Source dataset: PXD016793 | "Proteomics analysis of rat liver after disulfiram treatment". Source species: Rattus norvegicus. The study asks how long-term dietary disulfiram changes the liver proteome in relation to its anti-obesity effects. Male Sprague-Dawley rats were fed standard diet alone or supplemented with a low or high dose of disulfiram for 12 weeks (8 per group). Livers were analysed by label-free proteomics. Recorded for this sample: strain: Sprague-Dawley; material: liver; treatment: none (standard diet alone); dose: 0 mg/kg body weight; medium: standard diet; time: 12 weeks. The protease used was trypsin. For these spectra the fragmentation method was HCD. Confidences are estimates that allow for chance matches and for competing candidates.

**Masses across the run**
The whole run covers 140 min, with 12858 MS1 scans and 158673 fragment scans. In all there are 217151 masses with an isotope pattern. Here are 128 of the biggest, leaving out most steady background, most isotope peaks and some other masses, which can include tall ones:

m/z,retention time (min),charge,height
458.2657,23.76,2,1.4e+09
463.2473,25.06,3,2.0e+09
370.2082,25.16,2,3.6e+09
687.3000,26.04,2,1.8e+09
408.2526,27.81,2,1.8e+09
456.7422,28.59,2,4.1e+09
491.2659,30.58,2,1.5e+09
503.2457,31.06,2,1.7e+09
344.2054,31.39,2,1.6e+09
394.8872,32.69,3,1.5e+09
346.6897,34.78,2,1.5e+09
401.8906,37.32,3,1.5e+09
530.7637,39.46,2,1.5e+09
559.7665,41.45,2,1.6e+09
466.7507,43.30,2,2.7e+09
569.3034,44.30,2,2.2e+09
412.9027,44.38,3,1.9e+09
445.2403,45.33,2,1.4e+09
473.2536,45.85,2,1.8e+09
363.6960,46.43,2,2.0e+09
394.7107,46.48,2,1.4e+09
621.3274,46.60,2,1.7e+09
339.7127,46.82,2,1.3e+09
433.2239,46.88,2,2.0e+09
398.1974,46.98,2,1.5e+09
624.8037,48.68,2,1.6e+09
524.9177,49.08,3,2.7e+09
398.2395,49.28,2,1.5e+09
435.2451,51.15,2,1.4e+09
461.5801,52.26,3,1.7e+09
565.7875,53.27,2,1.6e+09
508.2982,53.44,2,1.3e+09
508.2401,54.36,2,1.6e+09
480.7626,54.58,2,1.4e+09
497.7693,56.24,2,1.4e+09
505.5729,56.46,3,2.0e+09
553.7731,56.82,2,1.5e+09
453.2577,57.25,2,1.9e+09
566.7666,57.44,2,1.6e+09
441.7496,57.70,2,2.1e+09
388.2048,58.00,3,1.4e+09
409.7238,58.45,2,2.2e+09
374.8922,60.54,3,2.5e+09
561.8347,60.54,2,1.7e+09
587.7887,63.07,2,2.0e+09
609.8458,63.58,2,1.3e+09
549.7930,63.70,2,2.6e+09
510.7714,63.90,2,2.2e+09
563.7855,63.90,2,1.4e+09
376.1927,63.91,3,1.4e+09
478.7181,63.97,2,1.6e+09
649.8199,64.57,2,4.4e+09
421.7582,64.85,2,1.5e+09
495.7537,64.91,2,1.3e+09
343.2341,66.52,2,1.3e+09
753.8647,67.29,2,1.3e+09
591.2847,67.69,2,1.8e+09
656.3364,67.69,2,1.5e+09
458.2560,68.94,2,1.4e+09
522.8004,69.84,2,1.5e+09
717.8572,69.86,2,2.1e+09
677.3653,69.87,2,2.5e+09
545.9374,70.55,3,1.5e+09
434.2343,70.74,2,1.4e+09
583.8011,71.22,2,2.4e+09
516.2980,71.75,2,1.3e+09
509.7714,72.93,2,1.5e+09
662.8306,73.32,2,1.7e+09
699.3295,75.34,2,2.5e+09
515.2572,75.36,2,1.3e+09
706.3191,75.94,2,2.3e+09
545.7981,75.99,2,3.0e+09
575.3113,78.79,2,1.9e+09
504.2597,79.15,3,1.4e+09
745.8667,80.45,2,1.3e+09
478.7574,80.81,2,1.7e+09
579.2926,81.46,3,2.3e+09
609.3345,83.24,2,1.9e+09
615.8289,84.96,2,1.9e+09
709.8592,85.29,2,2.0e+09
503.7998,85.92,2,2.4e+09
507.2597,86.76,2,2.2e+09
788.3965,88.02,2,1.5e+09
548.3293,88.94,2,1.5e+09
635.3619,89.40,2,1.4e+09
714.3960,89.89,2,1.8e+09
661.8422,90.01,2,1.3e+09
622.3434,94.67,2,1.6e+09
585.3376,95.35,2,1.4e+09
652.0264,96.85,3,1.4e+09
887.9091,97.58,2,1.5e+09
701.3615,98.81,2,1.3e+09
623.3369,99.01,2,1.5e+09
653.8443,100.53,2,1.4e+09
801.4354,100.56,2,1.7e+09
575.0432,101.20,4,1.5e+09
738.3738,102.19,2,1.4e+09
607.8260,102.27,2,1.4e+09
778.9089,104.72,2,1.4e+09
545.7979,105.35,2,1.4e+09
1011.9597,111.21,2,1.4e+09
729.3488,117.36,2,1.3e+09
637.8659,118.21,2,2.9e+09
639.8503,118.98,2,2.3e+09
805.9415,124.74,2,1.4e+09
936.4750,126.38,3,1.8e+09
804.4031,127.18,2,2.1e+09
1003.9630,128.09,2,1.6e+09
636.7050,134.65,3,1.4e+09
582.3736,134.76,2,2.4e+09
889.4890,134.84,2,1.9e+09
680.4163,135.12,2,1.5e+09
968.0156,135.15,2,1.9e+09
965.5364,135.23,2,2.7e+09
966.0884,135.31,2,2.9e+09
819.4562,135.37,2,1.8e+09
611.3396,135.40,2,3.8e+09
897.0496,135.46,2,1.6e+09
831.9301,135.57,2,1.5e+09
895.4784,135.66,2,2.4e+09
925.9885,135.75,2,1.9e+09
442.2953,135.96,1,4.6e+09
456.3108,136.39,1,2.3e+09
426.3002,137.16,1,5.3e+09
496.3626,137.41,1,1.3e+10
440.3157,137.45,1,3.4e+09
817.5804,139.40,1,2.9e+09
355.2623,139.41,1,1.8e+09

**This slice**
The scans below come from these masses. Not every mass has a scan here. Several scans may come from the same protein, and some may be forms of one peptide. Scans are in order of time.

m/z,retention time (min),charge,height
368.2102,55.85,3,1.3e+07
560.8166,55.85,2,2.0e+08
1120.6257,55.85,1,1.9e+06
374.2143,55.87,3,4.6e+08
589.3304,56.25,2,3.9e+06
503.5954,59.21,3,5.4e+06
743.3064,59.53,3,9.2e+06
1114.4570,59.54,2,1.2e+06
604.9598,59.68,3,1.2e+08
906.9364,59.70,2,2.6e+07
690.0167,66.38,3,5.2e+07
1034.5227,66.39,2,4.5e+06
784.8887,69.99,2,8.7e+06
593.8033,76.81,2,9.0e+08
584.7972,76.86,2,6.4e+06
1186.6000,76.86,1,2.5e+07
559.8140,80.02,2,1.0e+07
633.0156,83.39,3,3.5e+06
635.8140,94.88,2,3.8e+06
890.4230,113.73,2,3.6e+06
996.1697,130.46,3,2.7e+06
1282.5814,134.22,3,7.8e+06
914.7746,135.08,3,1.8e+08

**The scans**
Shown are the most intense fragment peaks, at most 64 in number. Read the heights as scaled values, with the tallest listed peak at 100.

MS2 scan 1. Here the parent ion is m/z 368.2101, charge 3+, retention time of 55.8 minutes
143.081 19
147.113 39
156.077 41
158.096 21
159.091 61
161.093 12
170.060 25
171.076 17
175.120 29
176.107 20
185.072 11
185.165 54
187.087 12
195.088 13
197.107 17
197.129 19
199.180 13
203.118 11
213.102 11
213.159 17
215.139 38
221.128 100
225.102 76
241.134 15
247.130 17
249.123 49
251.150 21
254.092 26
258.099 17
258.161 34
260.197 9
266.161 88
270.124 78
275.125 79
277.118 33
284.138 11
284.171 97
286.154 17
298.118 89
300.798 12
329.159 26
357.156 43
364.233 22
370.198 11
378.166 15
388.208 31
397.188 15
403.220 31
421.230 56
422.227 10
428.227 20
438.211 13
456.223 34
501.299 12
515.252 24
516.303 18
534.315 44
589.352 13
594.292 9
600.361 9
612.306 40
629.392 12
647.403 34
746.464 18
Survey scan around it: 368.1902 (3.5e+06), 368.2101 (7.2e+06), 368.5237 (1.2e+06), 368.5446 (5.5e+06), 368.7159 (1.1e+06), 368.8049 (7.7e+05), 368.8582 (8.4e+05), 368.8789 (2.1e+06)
Peptide: ST[-18.0106]WVILHHK, probability 60%; S[-18.0106]TWVILHHK, probability 30%
Same sequence; the site is what is uncertain.
From: Cytochrome b5 (Cyb5a, P00173)
Peak identities (first sequence): y1 +K (147.113) | y2 +H (284.171) | y3 +H (421.230) | y4 +L (534.315) | y5 +I (647.403) | y6 +V (746.464) | b2 +ST[-18.0106] (171.076) | b3 +W (357.156) | b4 +V (456.223) | y2-H2O (266.161) | y3-H2O (403.220) | y4-H2O (516.303) | b4-H2O (438.211) | a2 (143.081) | a3 (329.159) | a4 (428.227) | internal-ILH (364.233) | internal-LHH (388.208) | immonium W (159.091)

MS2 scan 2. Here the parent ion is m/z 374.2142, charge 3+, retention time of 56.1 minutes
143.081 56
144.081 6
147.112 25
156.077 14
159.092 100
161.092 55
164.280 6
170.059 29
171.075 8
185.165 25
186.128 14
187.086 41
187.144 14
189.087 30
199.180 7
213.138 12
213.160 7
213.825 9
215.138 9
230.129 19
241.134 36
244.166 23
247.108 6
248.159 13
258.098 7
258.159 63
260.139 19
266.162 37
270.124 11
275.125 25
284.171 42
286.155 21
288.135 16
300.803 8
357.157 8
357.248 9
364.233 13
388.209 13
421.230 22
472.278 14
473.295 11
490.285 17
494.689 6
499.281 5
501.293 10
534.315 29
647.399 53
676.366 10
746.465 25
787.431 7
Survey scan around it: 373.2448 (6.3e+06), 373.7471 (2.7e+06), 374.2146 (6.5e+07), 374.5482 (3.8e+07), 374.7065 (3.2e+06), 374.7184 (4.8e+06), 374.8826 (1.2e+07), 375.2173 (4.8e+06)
Peptide: STWVILHHK, probability 99%
From: Cytochrome b5 (Cyb5a, P00173)
Peak identities: y1 +K (147.112) | y2 +H (284.171) | y3 +H (421.230) | y4 +L (534.315) | y5 +I (647.399) | y6 +V (746.465) | b2 +ST (189.087) | y2-H2O (266.162) | b2-H2O (171.075) | b3-H2O (357.157) | a2 (161.092) | internal-ILH (364.233) | internal-LHH (388.209) | internal-ILHH (501.293) | immonium W (159.092)

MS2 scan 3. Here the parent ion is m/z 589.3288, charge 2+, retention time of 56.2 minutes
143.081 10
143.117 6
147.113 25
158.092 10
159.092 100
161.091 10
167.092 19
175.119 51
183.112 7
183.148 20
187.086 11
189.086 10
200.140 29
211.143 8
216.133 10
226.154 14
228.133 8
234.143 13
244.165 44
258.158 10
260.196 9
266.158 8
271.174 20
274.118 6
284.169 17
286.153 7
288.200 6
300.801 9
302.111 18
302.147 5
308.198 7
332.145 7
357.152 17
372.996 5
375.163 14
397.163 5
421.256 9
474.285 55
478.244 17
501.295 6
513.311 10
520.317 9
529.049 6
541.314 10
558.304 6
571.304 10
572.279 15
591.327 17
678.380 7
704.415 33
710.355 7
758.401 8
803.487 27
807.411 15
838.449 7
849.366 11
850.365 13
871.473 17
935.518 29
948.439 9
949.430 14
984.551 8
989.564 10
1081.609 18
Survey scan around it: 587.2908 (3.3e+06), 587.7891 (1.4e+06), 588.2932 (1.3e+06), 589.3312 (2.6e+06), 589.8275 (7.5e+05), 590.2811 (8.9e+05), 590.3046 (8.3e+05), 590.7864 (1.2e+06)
Against scan 2, the neutral mass is about 57.02 Da heavier. Shared peaks include scan 2's b2, y1 and y2. Shifted by that mass: that scan's y3 to 478.244, y4 to 591.327, y5 to 704.415, y6 to 803.487.
Peptide: STWVILH[+57.0215]HK, probability 75%
From: Cytochrome b5 (Cyb5a, P00173), if the peptide is right
Peak identities: y1 +K (147.113) | y2 +H (284.169) | y3 +H[+57.0215] (478.244) | y4 +L (591.327) | y5 +I (704.415) | y6 +V (803.487) | y7 +W (989.564) | b2 +ST (189.086) | b3 +W (375.163) | y2-H2O (266.158) | b3-H2O (357.152) | a2 (161.091) | internal-ILH[+57.0215] (421.256) | internal-VILH[+57.0215] (520.317) | immonium W (159.092)

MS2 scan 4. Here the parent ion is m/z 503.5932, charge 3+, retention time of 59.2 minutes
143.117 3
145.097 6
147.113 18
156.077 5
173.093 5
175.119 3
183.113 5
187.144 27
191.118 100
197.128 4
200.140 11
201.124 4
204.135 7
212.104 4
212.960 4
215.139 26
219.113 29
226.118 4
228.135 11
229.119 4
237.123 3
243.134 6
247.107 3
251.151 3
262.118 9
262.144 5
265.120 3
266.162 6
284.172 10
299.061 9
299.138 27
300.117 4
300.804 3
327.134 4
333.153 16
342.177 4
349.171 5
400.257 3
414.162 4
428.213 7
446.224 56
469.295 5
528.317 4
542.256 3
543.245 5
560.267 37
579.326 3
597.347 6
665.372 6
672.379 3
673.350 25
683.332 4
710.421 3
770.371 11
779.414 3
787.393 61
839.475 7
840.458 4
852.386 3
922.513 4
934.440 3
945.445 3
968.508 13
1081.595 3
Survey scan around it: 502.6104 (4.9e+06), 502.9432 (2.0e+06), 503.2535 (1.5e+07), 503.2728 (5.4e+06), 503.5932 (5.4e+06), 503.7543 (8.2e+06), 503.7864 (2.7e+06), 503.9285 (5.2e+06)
Peptide: YYTLEEIQK[+57.0215]HK, probability 40%
From: Cytochrome b5 (Cyb5a, P00173), if the peptide is right
Peak identities: y1 +K (147.113) | y2 +H (284.172) | y3 +K[+57.0215] (469.295) | y4 +Q (597.347) | y5 +I (710.421) | y6 +E (839.475) | y7 +E (968.508) | y8 +L (1081.595) | y10++ +YT (673.350) | b2 +YY (327.134) | y2-H2O (266.162) | a2 (299.138)

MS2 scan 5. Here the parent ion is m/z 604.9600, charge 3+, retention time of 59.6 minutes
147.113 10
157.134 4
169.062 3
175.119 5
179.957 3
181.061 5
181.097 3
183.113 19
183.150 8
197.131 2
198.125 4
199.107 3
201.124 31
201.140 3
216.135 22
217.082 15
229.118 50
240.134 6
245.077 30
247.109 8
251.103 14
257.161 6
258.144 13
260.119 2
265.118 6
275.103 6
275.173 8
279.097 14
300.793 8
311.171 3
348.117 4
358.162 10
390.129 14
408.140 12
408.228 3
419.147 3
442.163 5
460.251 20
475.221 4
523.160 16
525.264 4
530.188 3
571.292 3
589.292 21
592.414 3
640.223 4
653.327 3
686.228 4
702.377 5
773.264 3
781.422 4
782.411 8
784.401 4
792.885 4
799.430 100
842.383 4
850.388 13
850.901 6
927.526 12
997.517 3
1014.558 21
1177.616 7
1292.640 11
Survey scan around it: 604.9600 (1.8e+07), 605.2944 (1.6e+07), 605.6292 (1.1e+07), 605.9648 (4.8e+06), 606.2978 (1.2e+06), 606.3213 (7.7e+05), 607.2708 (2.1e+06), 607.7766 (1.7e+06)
Peptide: IDEYDYSKPIEGQQK, probability 99%
From: Succinate dehydrogenase [ubiquinone] flavoprotein subunit, mitochondrial (Sdha, Q920L2)
Peak identities: y1 +K (147.113) | y2 +Q (275.173) | y4 +GQ (460.251) | y5 +E (589.292) | y6 +I (702.377) | y7 +P (799.430) | y8 +K (927.526) | y9 +S (1014.558) | y10 +Y (1177.616) | y11 +D (1292.640) | y13++ +EY (792.885) | y14++ +D (850.388) | b2 +ID (229.118) | b3 +E (358.162) | y2-H2O (257.161) | y2-NH3 (258.144) | y7-H2O (781.422) | y7-NH3 (782.411) | a2 (201.124) | internal-SK-H2O (198.125) | internal-SK (216.135) | internal-DE-CO (217.082) | internal-DE (245.077) | internal-YS (251.103) | internal-YD (279.097) | internal-DEY-H2O (390.129) | internal-DEY (408.140) | internal-YDY (442.163) | internal-PIEGQ (525.264) | internal-PIEGQQ (653.327)

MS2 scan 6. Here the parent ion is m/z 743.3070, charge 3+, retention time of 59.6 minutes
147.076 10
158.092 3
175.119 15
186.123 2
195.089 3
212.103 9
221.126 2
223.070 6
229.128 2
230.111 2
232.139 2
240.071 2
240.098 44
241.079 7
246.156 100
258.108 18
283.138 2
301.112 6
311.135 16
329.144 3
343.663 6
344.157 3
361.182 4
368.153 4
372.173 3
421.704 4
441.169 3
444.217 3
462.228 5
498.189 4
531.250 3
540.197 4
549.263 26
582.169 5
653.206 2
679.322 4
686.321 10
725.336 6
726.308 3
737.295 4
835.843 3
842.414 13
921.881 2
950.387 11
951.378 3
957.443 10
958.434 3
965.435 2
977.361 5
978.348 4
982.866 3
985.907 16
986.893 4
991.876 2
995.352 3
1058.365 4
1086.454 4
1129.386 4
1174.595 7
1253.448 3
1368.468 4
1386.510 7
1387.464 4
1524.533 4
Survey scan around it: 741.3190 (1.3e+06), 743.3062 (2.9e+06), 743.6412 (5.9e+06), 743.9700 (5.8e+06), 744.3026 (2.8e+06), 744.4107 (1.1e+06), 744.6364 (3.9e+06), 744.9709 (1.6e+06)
Peptide: EQAGGDATENFEDVGHSTDAR + a sodium ion in place of a proton (+21.982 Da) (site open), probability 90%
From: Cytochrome b5 (Cyb5a, P00173)
Peak identities: y1 +R (175.119) | y2 +A (246.156) | y3 +D (361.182) | y4 +T (462.228) | y5 +S (549.263) | y6 +H (686.321) | y6++ (343.663) | y7++ +G (372.173) | y8 +V (842.414) | y8++ (421.704) | y9 +D (957.443) | y15++ (835.843) | y17++ +GD (921.881) | y18++ +G (950.387) | y19++ +A (985.907) | b2 +EQ (258.108) | b3 +A (329.144) | b10 (995.352) | b13 +FED (1386.510) | b19++ (991.876) | y1-NH3 (158.092) | y2-NH3 (229.128) | y3-NH3 (344.157) | y4-H2O (444.217) | y5-H2O (531.250) | y7-H2O (725.336) | y7-NH3 (726.308) | b2-H2O (240.098) | b2-NH3 (241.079) | b3-H2O (311.135) | b4-H2O (368.153) | b6-H2O (540.197) | b10-H2O (977.361) | b10-NH3 (978.348) | b12-H2O (1253.448) | b13-H2O (1368.468) | b19-H2O++ (982.866) | a2 (230.111) | precursor-H2O+++ (737.295) | internal-GH (195.089) | internal-AGGD (301.112) | internal-HSTD (441.169)

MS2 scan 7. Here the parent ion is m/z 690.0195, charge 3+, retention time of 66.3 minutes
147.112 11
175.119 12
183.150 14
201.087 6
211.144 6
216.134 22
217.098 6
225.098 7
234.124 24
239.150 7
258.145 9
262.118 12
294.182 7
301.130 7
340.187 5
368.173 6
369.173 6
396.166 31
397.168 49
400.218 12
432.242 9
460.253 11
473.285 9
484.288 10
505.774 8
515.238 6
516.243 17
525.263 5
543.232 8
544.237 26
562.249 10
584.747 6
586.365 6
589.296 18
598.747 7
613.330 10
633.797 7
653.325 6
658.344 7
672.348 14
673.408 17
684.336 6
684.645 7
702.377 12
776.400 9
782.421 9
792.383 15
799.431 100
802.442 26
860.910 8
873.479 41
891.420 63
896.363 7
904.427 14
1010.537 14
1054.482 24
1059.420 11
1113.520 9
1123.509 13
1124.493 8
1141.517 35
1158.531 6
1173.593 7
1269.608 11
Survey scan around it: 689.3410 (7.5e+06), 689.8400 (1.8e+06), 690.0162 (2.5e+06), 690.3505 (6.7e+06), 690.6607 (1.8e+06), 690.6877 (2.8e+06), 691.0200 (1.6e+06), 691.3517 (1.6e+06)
Relative to scan 5, the neutral mass is about 255.18 Da heavier. Recurring here: that scan's y1, y4, y5, y6 and y7. Moved by the same mass: that scan's b2 to 484.288 (b4 here), b3 to 613.330 (b5 here).
Peptide: VRIDEYDYSKPIEGQQK, probability 99%
From: Succinate dehydrogenase [ubiquinone] flavoprotein subunit, mitochondrial (Sdha, Q920L2)
Peak identities: y1 +K (147.112) | y4 +GQQ (460.253) | y5 +E (589.296) | y6 +I (702.377) | y7 +P (799.431) | y7++ (400.218) | b4 (484.288) | b5 +E (613.330) | b6 +Y (776.400) | b7 +D (891.420) | b8 +Y (1054.482) | b9 +S (1141.517) | b10 +K (1269.608) | y2-NH3 (258.145) | b2-NH3 (239.150) | b9-H2O (1123.509) | b9-NH3 (1124.493) | a9 (1113.520) | precursor-NH3+++ (684.336) | internal-PI-CO (183.150) | internal-PI (211.144) | internal-SK (216.134) | internal-PIE (340.187) | internal-PIEGQ (525.263) | internal-PIEGQQ (653.325)

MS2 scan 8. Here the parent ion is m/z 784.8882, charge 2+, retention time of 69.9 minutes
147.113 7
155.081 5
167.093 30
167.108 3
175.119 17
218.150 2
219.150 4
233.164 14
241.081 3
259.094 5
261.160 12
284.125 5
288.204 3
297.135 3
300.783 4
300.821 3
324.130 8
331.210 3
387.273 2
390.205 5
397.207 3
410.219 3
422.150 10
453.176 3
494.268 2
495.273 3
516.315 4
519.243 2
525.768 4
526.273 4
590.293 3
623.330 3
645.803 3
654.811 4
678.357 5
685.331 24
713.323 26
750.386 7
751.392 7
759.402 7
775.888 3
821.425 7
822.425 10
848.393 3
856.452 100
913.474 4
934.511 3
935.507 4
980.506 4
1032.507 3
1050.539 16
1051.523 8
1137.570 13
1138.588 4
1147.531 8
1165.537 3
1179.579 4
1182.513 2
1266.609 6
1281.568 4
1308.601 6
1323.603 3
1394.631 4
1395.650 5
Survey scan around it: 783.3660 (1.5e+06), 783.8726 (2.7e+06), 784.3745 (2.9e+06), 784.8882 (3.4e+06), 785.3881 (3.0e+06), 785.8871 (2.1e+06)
Peptide: FLEEH[+57.0215]PGGEEVLR, probability 90%
From: Cytochrome b5 (Cyb5a, P00173)
Peak identities: y1 +R (175.119) | y2 +L (288.204) | y3 +V (387.273) | y4 +E (516.315) | y7 +GGE (759.402) | y8 +P (856.452) | y9 +H[+57.0215] (1050.539) | y9++ (525.768) | y10 +E (1179.579) | y10++ (590.293) | y11 +E (1308.601) | y11++ (654.811) | b2 +FL (261.160) | b3 +E (390.205) | b4 +E (519.243) | b5 +H[+57.0215] (713.323) | b10 (1182.513) | b11 +V (1281.568) | y9-H2O (1032.507) | y11-H2O++ (645.803) | a2 (233.164) | a5 (685.331) | precursor-H2O++ (775.888) | internal-PG (155.081) | internal-EE-H2O (241.081) | internal-EE (259.094) | internal-EH[+57.0215] (324.130) | internal-EEH[+57.0215] (453.176) | y9++ isotope (526.273)

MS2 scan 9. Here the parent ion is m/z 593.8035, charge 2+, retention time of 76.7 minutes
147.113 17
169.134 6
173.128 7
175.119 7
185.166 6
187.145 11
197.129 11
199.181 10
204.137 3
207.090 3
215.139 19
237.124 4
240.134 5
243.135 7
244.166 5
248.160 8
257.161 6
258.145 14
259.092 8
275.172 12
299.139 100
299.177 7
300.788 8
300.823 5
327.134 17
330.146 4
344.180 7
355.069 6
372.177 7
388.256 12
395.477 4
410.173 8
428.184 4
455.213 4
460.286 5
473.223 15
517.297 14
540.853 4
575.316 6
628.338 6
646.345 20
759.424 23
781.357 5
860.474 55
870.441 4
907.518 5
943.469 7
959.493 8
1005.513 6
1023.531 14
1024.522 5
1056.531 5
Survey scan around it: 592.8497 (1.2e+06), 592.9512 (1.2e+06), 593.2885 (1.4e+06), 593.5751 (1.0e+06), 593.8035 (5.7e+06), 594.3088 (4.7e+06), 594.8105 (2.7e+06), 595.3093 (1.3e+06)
Peptide: YYTLEEIQK, probability 99%
From: Cytochrome b5 (Cyb5a, P00173)
Peak identities: y1 +K (147.113) | y2 +Q (275.172) | y3 +I (388.256) | y4 +E (517.297) | y5 +E (646.345) | y6 +L (759.424) | y7 +T (860.474) | y8 +Y (1023.531) | b2 +YY (327.134) | b3 +T (428.184) | y2-H2O (257.161) | y2-NH3 (258.145) | y5-H2O (628.338) | y8-H2O (1005.513) | b3-H2O (410.173) | a2 (299.139) | internal-TL-CO (187.145) | internal-TL-H2O (197.129) | internal-TL (215.139) | internal-LE (243.135) | internal-EE (259.092) | internal-TLE (344.180) | internal-LEE (372.177) | internal-TLEE (473.223)

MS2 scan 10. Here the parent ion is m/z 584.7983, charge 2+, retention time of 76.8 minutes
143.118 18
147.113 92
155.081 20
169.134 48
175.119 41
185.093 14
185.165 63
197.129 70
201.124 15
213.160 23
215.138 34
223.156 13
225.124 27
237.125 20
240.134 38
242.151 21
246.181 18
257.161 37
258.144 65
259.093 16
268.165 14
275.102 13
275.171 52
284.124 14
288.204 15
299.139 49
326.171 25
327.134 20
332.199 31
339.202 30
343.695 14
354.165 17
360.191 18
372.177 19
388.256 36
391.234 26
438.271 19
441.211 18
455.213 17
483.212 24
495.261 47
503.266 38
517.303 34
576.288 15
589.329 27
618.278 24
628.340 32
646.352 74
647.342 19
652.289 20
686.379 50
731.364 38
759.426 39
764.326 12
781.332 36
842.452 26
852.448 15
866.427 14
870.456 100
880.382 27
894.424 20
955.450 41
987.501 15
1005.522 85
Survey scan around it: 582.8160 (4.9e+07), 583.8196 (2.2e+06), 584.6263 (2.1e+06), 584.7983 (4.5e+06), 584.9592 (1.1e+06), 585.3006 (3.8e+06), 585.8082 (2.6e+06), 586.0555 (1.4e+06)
Compared with scan 9, this peptide measures about 18.01 Da lighter. Shared peaks include that scan's b2, y1, y2, y3, y4 and y6. Moved by the same mass: that scan's y7 to 842.452, y8 to 1005.522.
Peptide: YYT[-18.0106]LEEIQK, probability 90%
From: Cytochrome b5 (Cyb5a, P00173)
Peak identities: y1 +K (147.113) | y2 +Q (275.171) | y3 +I (388.256) | y4 +E (517.303) | y6 +LE (759.426) | y7 +T[-18.0106] (842.452) | y8 +Y (1005.522) | y8++ (503.266) | b2 +YY (327.134) | b5 +T[-18.0106]LE (652.289) | b6 +E (781.332) | b7 +I (894.424) | y2-H2O (257.161) | y2-NH3 (258.144) | y5-H2O (628.340) | y8-H2O (987.501) | a2 (299.139) | a7 (866.427) | precursor-NH3++ (576.288) | internal-T[-18.0106]LE (326.171) | internal-LEE-H2O (354.165) | internal-YT[-18.0106]L (360.191) | internal-LEE (372.177) | internal-T[-18.0106]LEE (455.213)

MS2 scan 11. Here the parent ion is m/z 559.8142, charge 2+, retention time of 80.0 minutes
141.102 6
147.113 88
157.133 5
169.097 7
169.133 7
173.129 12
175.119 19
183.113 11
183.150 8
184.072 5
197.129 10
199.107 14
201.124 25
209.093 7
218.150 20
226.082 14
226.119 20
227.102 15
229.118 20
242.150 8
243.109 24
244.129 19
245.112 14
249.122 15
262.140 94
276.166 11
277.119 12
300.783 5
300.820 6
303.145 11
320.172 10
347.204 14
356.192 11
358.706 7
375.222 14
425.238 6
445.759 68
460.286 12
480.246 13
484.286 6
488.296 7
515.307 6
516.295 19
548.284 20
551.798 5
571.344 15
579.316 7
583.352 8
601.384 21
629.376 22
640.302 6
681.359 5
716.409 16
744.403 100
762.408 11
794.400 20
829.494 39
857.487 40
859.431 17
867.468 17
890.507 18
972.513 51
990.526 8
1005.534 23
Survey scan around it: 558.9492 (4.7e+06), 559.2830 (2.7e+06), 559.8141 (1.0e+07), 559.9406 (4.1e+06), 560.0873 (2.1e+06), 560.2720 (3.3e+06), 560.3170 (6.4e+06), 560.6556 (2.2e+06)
Peptide: LDYRPVIDK, probability 99%
From: Succinate dehydrogenase [ubiquinone] flavoprotein subunit, mitochondrial (Sdha, Q920L2)
Peak identities: y1 +K (147.113) | y2 +D (262.140) | y3 +I (375.222) | y5 +PV (571.344) | y7 +YR (890.507) | y7++ (445.759) | y8 +D (1005.534) | b2 +LD (229.118) | b4 +YR (548.284) | b6 +PV (744.403) | b7 +I (857.487) | b8 +D (972.513) | y2-H2O (244.129) | y2-NH3 (245.112) | a2 (201.124) | a6 (716.409) | a7 (829.494) | internal-PV-CO (169.133) | internal-PV (197.129) | internal-YR (320.172) | internal-PVID (425.238) | internal-YRPV (516.295)

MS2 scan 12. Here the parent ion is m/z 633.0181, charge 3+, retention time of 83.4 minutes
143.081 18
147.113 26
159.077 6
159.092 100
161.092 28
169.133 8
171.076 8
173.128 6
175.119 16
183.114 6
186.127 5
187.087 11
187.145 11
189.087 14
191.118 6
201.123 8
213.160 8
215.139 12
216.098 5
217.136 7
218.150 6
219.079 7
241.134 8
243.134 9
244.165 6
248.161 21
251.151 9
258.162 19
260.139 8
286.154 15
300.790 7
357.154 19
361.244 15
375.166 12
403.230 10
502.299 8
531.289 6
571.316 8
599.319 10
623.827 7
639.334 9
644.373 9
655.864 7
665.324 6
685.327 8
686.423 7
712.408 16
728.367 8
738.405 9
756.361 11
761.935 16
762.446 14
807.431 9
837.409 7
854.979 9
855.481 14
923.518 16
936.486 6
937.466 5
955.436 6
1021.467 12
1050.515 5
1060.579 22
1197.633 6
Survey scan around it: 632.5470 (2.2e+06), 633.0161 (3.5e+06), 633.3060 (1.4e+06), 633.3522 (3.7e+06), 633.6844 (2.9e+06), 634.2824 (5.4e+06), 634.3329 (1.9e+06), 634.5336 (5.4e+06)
Against scan 2, this peptide measures about 776.41 Da heavier. Shared peaks include scan 2's b2 and y1. Shifted by that mass: that scan's y2 to 1060.579 (y8 here), y3 to 1197.633 (y9 here).
Peptide: STWVILHHK[+57.0215]VYDLTK, probability 85%
From: Cytochrome b5 (Cyb5a, P00173)
Peak identities: y1 +K (147.113) | y2 +T (248.161) | y3 +L (361.244) | y5 +YD (639.334) | y6 +V (738.405) | y7 +K[+57.0215] (923.518) | y8 +H (1060.579) | y9 +H (1197.633) | y9++ (599.319) | y10++ +L (655.864) | y11++ +I (712.408) | y12++ +V (761.935) | y13++ +W (854.979) | b2 +ST (189.087) | b3 +W (375.166) | b2-H2O (171.076) | b3-H2O (357.154) | b9-H2O++ (571.316) | a2 (161.092) | internal-LT-CO (187.145) | internal-VI (213.160) | internal-LT (215.139) | internal-LH (251.151) | internal-WV-CO (258.162) | internal-WV (286.154) | immonium W (159.092) | y13++ isotope (855.481)

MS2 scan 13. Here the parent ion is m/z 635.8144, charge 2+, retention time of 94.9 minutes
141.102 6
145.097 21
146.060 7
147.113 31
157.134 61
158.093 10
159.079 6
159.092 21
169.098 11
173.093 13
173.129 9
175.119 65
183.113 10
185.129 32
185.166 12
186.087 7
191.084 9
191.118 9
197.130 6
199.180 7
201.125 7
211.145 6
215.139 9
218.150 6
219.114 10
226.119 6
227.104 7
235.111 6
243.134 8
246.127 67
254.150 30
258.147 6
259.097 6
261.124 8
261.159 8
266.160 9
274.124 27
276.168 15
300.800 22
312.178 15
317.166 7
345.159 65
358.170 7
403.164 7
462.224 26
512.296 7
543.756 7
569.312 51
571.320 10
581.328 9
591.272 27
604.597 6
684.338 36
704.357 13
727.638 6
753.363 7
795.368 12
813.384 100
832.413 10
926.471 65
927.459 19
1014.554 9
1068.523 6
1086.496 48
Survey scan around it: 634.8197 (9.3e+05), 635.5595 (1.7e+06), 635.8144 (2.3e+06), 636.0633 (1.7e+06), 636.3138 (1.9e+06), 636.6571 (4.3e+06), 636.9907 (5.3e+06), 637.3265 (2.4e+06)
Peptide: ALC[+57.0215]IEDGSIHR, probability 99%
From: Succinate dehydrogenase [ubiquinone] flavoprotein subunit, mitochondrial (Sdha, Q920L2)
Peak identities: y1 +R (175.119) | y2 +H (312.178) | y4 +SI (512.296) | y5 +G (569.312) | y6 +D (684.338) | y7 +E (813.384) | y8 +I (926.471) | y9 +C[+57.0215] (1086.496) | y9++ (543.756) | b2 +AL (185.129) | b3 +C[+57.0215] (345.159) | y1-NH3 (158.093) | y7-H2O (795.368) | a2 (157.134) | a3 (317.166) | internal-SI-CO (173.129) | internal-SI-H2O (183.113) | internal-SI (201.125) | internal-IE-CO (215.139) | internal-IE (243.134) | internal-LC[+57.0215]-CO (246.127) | internal-GSI (258.147) | internal-LC[+57.0215] (274.124) | internal-C[+57.0215]IE (403.164)

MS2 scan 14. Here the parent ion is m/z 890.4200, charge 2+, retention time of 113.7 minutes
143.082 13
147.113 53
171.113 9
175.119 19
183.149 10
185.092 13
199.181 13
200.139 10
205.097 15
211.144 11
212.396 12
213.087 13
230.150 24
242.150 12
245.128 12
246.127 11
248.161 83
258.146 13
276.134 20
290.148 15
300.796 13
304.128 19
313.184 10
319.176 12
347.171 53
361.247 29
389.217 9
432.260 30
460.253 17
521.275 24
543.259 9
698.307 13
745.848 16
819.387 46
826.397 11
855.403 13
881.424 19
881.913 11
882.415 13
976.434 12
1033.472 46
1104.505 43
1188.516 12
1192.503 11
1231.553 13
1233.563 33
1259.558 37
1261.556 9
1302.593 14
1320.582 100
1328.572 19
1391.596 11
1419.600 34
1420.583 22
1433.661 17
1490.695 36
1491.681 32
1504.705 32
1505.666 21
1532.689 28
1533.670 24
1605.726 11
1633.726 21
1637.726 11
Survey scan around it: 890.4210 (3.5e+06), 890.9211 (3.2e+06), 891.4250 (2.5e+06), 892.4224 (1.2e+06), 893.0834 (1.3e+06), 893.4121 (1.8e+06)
Peptide: no peptide assigned

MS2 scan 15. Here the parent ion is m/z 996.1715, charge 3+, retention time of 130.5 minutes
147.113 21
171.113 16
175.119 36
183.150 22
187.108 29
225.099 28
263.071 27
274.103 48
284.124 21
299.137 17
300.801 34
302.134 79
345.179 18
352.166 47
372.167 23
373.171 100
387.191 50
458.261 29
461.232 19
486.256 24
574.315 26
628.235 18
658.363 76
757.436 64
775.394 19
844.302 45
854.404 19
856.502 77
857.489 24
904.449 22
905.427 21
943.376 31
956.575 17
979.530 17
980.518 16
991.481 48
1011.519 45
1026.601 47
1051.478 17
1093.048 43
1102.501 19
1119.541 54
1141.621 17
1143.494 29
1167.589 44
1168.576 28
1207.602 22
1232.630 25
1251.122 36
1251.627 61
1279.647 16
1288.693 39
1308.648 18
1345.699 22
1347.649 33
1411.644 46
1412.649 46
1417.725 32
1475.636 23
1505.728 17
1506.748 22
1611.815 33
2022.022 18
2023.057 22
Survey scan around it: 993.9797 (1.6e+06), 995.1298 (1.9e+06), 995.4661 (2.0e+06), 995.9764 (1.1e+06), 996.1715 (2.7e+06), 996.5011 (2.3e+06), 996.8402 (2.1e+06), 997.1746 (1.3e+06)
Peptide: VSDAISTQYPVVDH[+57.0215]EFDAVVVGAGGAGLR, probability 70%
From: Succinate dehydrogenase [ubiquinone] flavoprotein subunit, mitochondrial (Sdha, Q920L2), if the peptide is right
Peak identities: y1 +R (175.119) | y8 (658.363) | y9 +V (757.436) | y10 +V (856.502) | y12 +AV (1026.601) | y13 +D (1141.621) | y14 +F (1288.693) | y15 +E (1417.725) | y16 +H[+57.0215] (1611.815) | y20 (2022.022) | y20++ (1011.519) | y21++ +Y (1093.048) | y23++ +TQ (1207.602) | y24++ +S (1251.122) | b2 +VS (187.108) | b3 +D (302.134) | b4 +A (373.171) | b5 +I (486.256) | y18-H2O++ (904.449) | b3-H2O (284.124) | a4 (345.179) | a5 (458.261) | internal-AV (171.113) | internal-SDA (274.103) | y24++ isotope (1251.627)

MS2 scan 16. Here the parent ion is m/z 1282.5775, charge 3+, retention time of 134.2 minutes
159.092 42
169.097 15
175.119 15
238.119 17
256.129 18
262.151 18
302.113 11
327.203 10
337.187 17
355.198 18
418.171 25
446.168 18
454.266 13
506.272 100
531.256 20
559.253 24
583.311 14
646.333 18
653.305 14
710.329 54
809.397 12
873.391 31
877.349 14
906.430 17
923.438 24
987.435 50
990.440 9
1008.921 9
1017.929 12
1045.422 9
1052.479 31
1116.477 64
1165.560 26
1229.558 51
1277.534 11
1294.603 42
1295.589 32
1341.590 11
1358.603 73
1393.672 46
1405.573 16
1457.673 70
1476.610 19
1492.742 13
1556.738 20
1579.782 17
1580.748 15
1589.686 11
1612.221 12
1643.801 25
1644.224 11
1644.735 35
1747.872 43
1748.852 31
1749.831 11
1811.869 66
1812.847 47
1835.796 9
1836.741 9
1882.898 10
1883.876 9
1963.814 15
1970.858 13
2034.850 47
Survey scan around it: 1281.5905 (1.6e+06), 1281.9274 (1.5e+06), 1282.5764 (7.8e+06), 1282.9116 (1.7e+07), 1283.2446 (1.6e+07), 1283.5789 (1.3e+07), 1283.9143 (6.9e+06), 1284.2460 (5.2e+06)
Peptide: GSDWLGDQDAIHYM[+15.9949]TEQAPASVVELENYGM[+15.9949]PFSR, probability 99%
From: Succinate dehydrogenase [ubiquinone] flavoprotein subunit, mitochondrial (Sdha, Q920L2)
Peak identities: y1 +R (175.119) | y2 +S (262.151) | y4 +PF (506.272) | y5 +M[+15.9949] (653.305) | y6 +G (710.329) | y7 +Y (873.391) | y8 +N (987.435) | y9 +E (1116.477) | y10 +L (1229.558) | y11 +E (1358.603) | y12 +V (1457.673) | y13 +V (1556.738) | y16 +PAS (1811.869) | y16++ (906.430) | y17 +A (1882.898) | y29++ (1644.224) | b4 (446.168) | b5 +L (559.253) | b10 (1045.422) | b17 (1963.814) | b18 +A (2034.850) | b18++ (1017.929) | y6-CH4SO (646.333) | y7-CH4SO (809.397) | y8-CH4SO (923.438) | y9-CH4SO (1052.479) | y10-CH4SO (1165.560) | y11-CH4SO (1294.603) | y12-CH4SO (1393.672) | y13-CH4SO (1492.742) | y14-CH4SO (1579.782) | y16-CH4SO (1747.872) | b18-CH4SO (1970.858) | b18-H2O++ (1008.921) | a4 (418.171) | a5 (531.256) | internal-AP (169.097) | internal-PAS-H2O (238.119) | internal-PAS (256.129) | internal-DW (302.113) | internal-PASV (355.198) | internal-PASVV (454.266) | internal-PASVVE (583.311) | immonium W (159.092) | y29++ isotope (1644.735)

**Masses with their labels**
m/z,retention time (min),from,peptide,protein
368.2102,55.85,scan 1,ST[-18.0106]WVILHHK (site uncertain),Cyb5a
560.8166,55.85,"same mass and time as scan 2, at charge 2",STWVILHHK,Cyb5a
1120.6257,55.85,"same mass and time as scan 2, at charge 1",STWVILHHK,Cyb5a
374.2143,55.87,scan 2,STWVILHHK,Cyb5a
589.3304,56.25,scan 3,STWVILH[+57.0215]HK (uncertain),"Cyb5a, if the peptide is right"
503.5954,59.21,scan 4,YYTLEEIQK[+57.0215]HK (only a guess),"Cyb5a, if the peptide is right"
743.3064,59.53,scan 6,"EQAGGDATENFEDVGHSTDAR and a sodium ion in place of a proton (+21.982 Da), position not fixed by the fragments",Cyb5a
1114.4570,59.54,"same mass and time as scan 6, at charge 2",EQAGGDATENFEDVGHSTDAR + a sodium ion in place of a proton (+21.982 Da) (site open),Cyb5a
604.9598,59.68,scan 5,IDEYDYSKPIEGQQK,Sdha
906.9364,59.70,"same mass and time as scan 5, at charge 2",IDEYDYSKPIEGQQK,Sdha
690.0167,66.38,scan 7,VRIDEYDYSKPIEGQQK,Sdha
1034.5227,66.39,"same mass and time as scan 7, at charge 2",VRIDEYDYSKPIEGQQK,Sdha
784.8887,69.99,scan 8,FLEEH[+57.0215]PGGEEVLR,Cyb5a
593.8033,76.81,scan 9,YYTLEEIQK,Cyb5a
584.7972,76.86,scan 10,YYT[-18.0106]LEEIQK,Cyb5a
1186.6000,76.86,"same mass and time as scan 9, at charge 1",YYTLEEIQK,Cyb5a
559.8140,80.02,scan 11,LDYRPVIDK,Sdha
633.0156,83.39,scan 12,STWVILHHK[+57.0215]VYDLTK,Cyb5a
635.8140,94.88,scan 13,ALC[+57.0215]IEDGSIHR,Sdha
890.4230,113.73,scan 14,unlabelled,-
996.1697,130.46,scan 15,VSDAISTQYPVVDH[+57.0215]EFDAVVVGAGGAGLR (uncertain),"Sdha, if the peptide is right"
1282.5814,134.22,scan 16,GSDWLGDQDAIHYM[+15.9949]TEQAPASVVELENYGM[+15.9949]PFSR,Sdha
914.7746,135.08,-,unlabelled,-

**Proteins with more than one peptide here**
- Scans 1, 2, 6, 8, 9, 10 and 12: 5 peptides of Cytochrome b5 (Cyb5a, P00173). These scans cover residues 11-19 and 25-73 of its 134 residues. Scans 3 and 4 may belong here too.
- Scans 5, 7, 11, 13 and 16: 5 peptides of Succinate dehydrogenase [ubiquinone] flavoprotein subunit, mitochondrial (Sdha, Q920L2). These scans cover residues 121-154, 228-238, 591-607 and 631-639 of its 656 residues. Scan 15 may belong here too.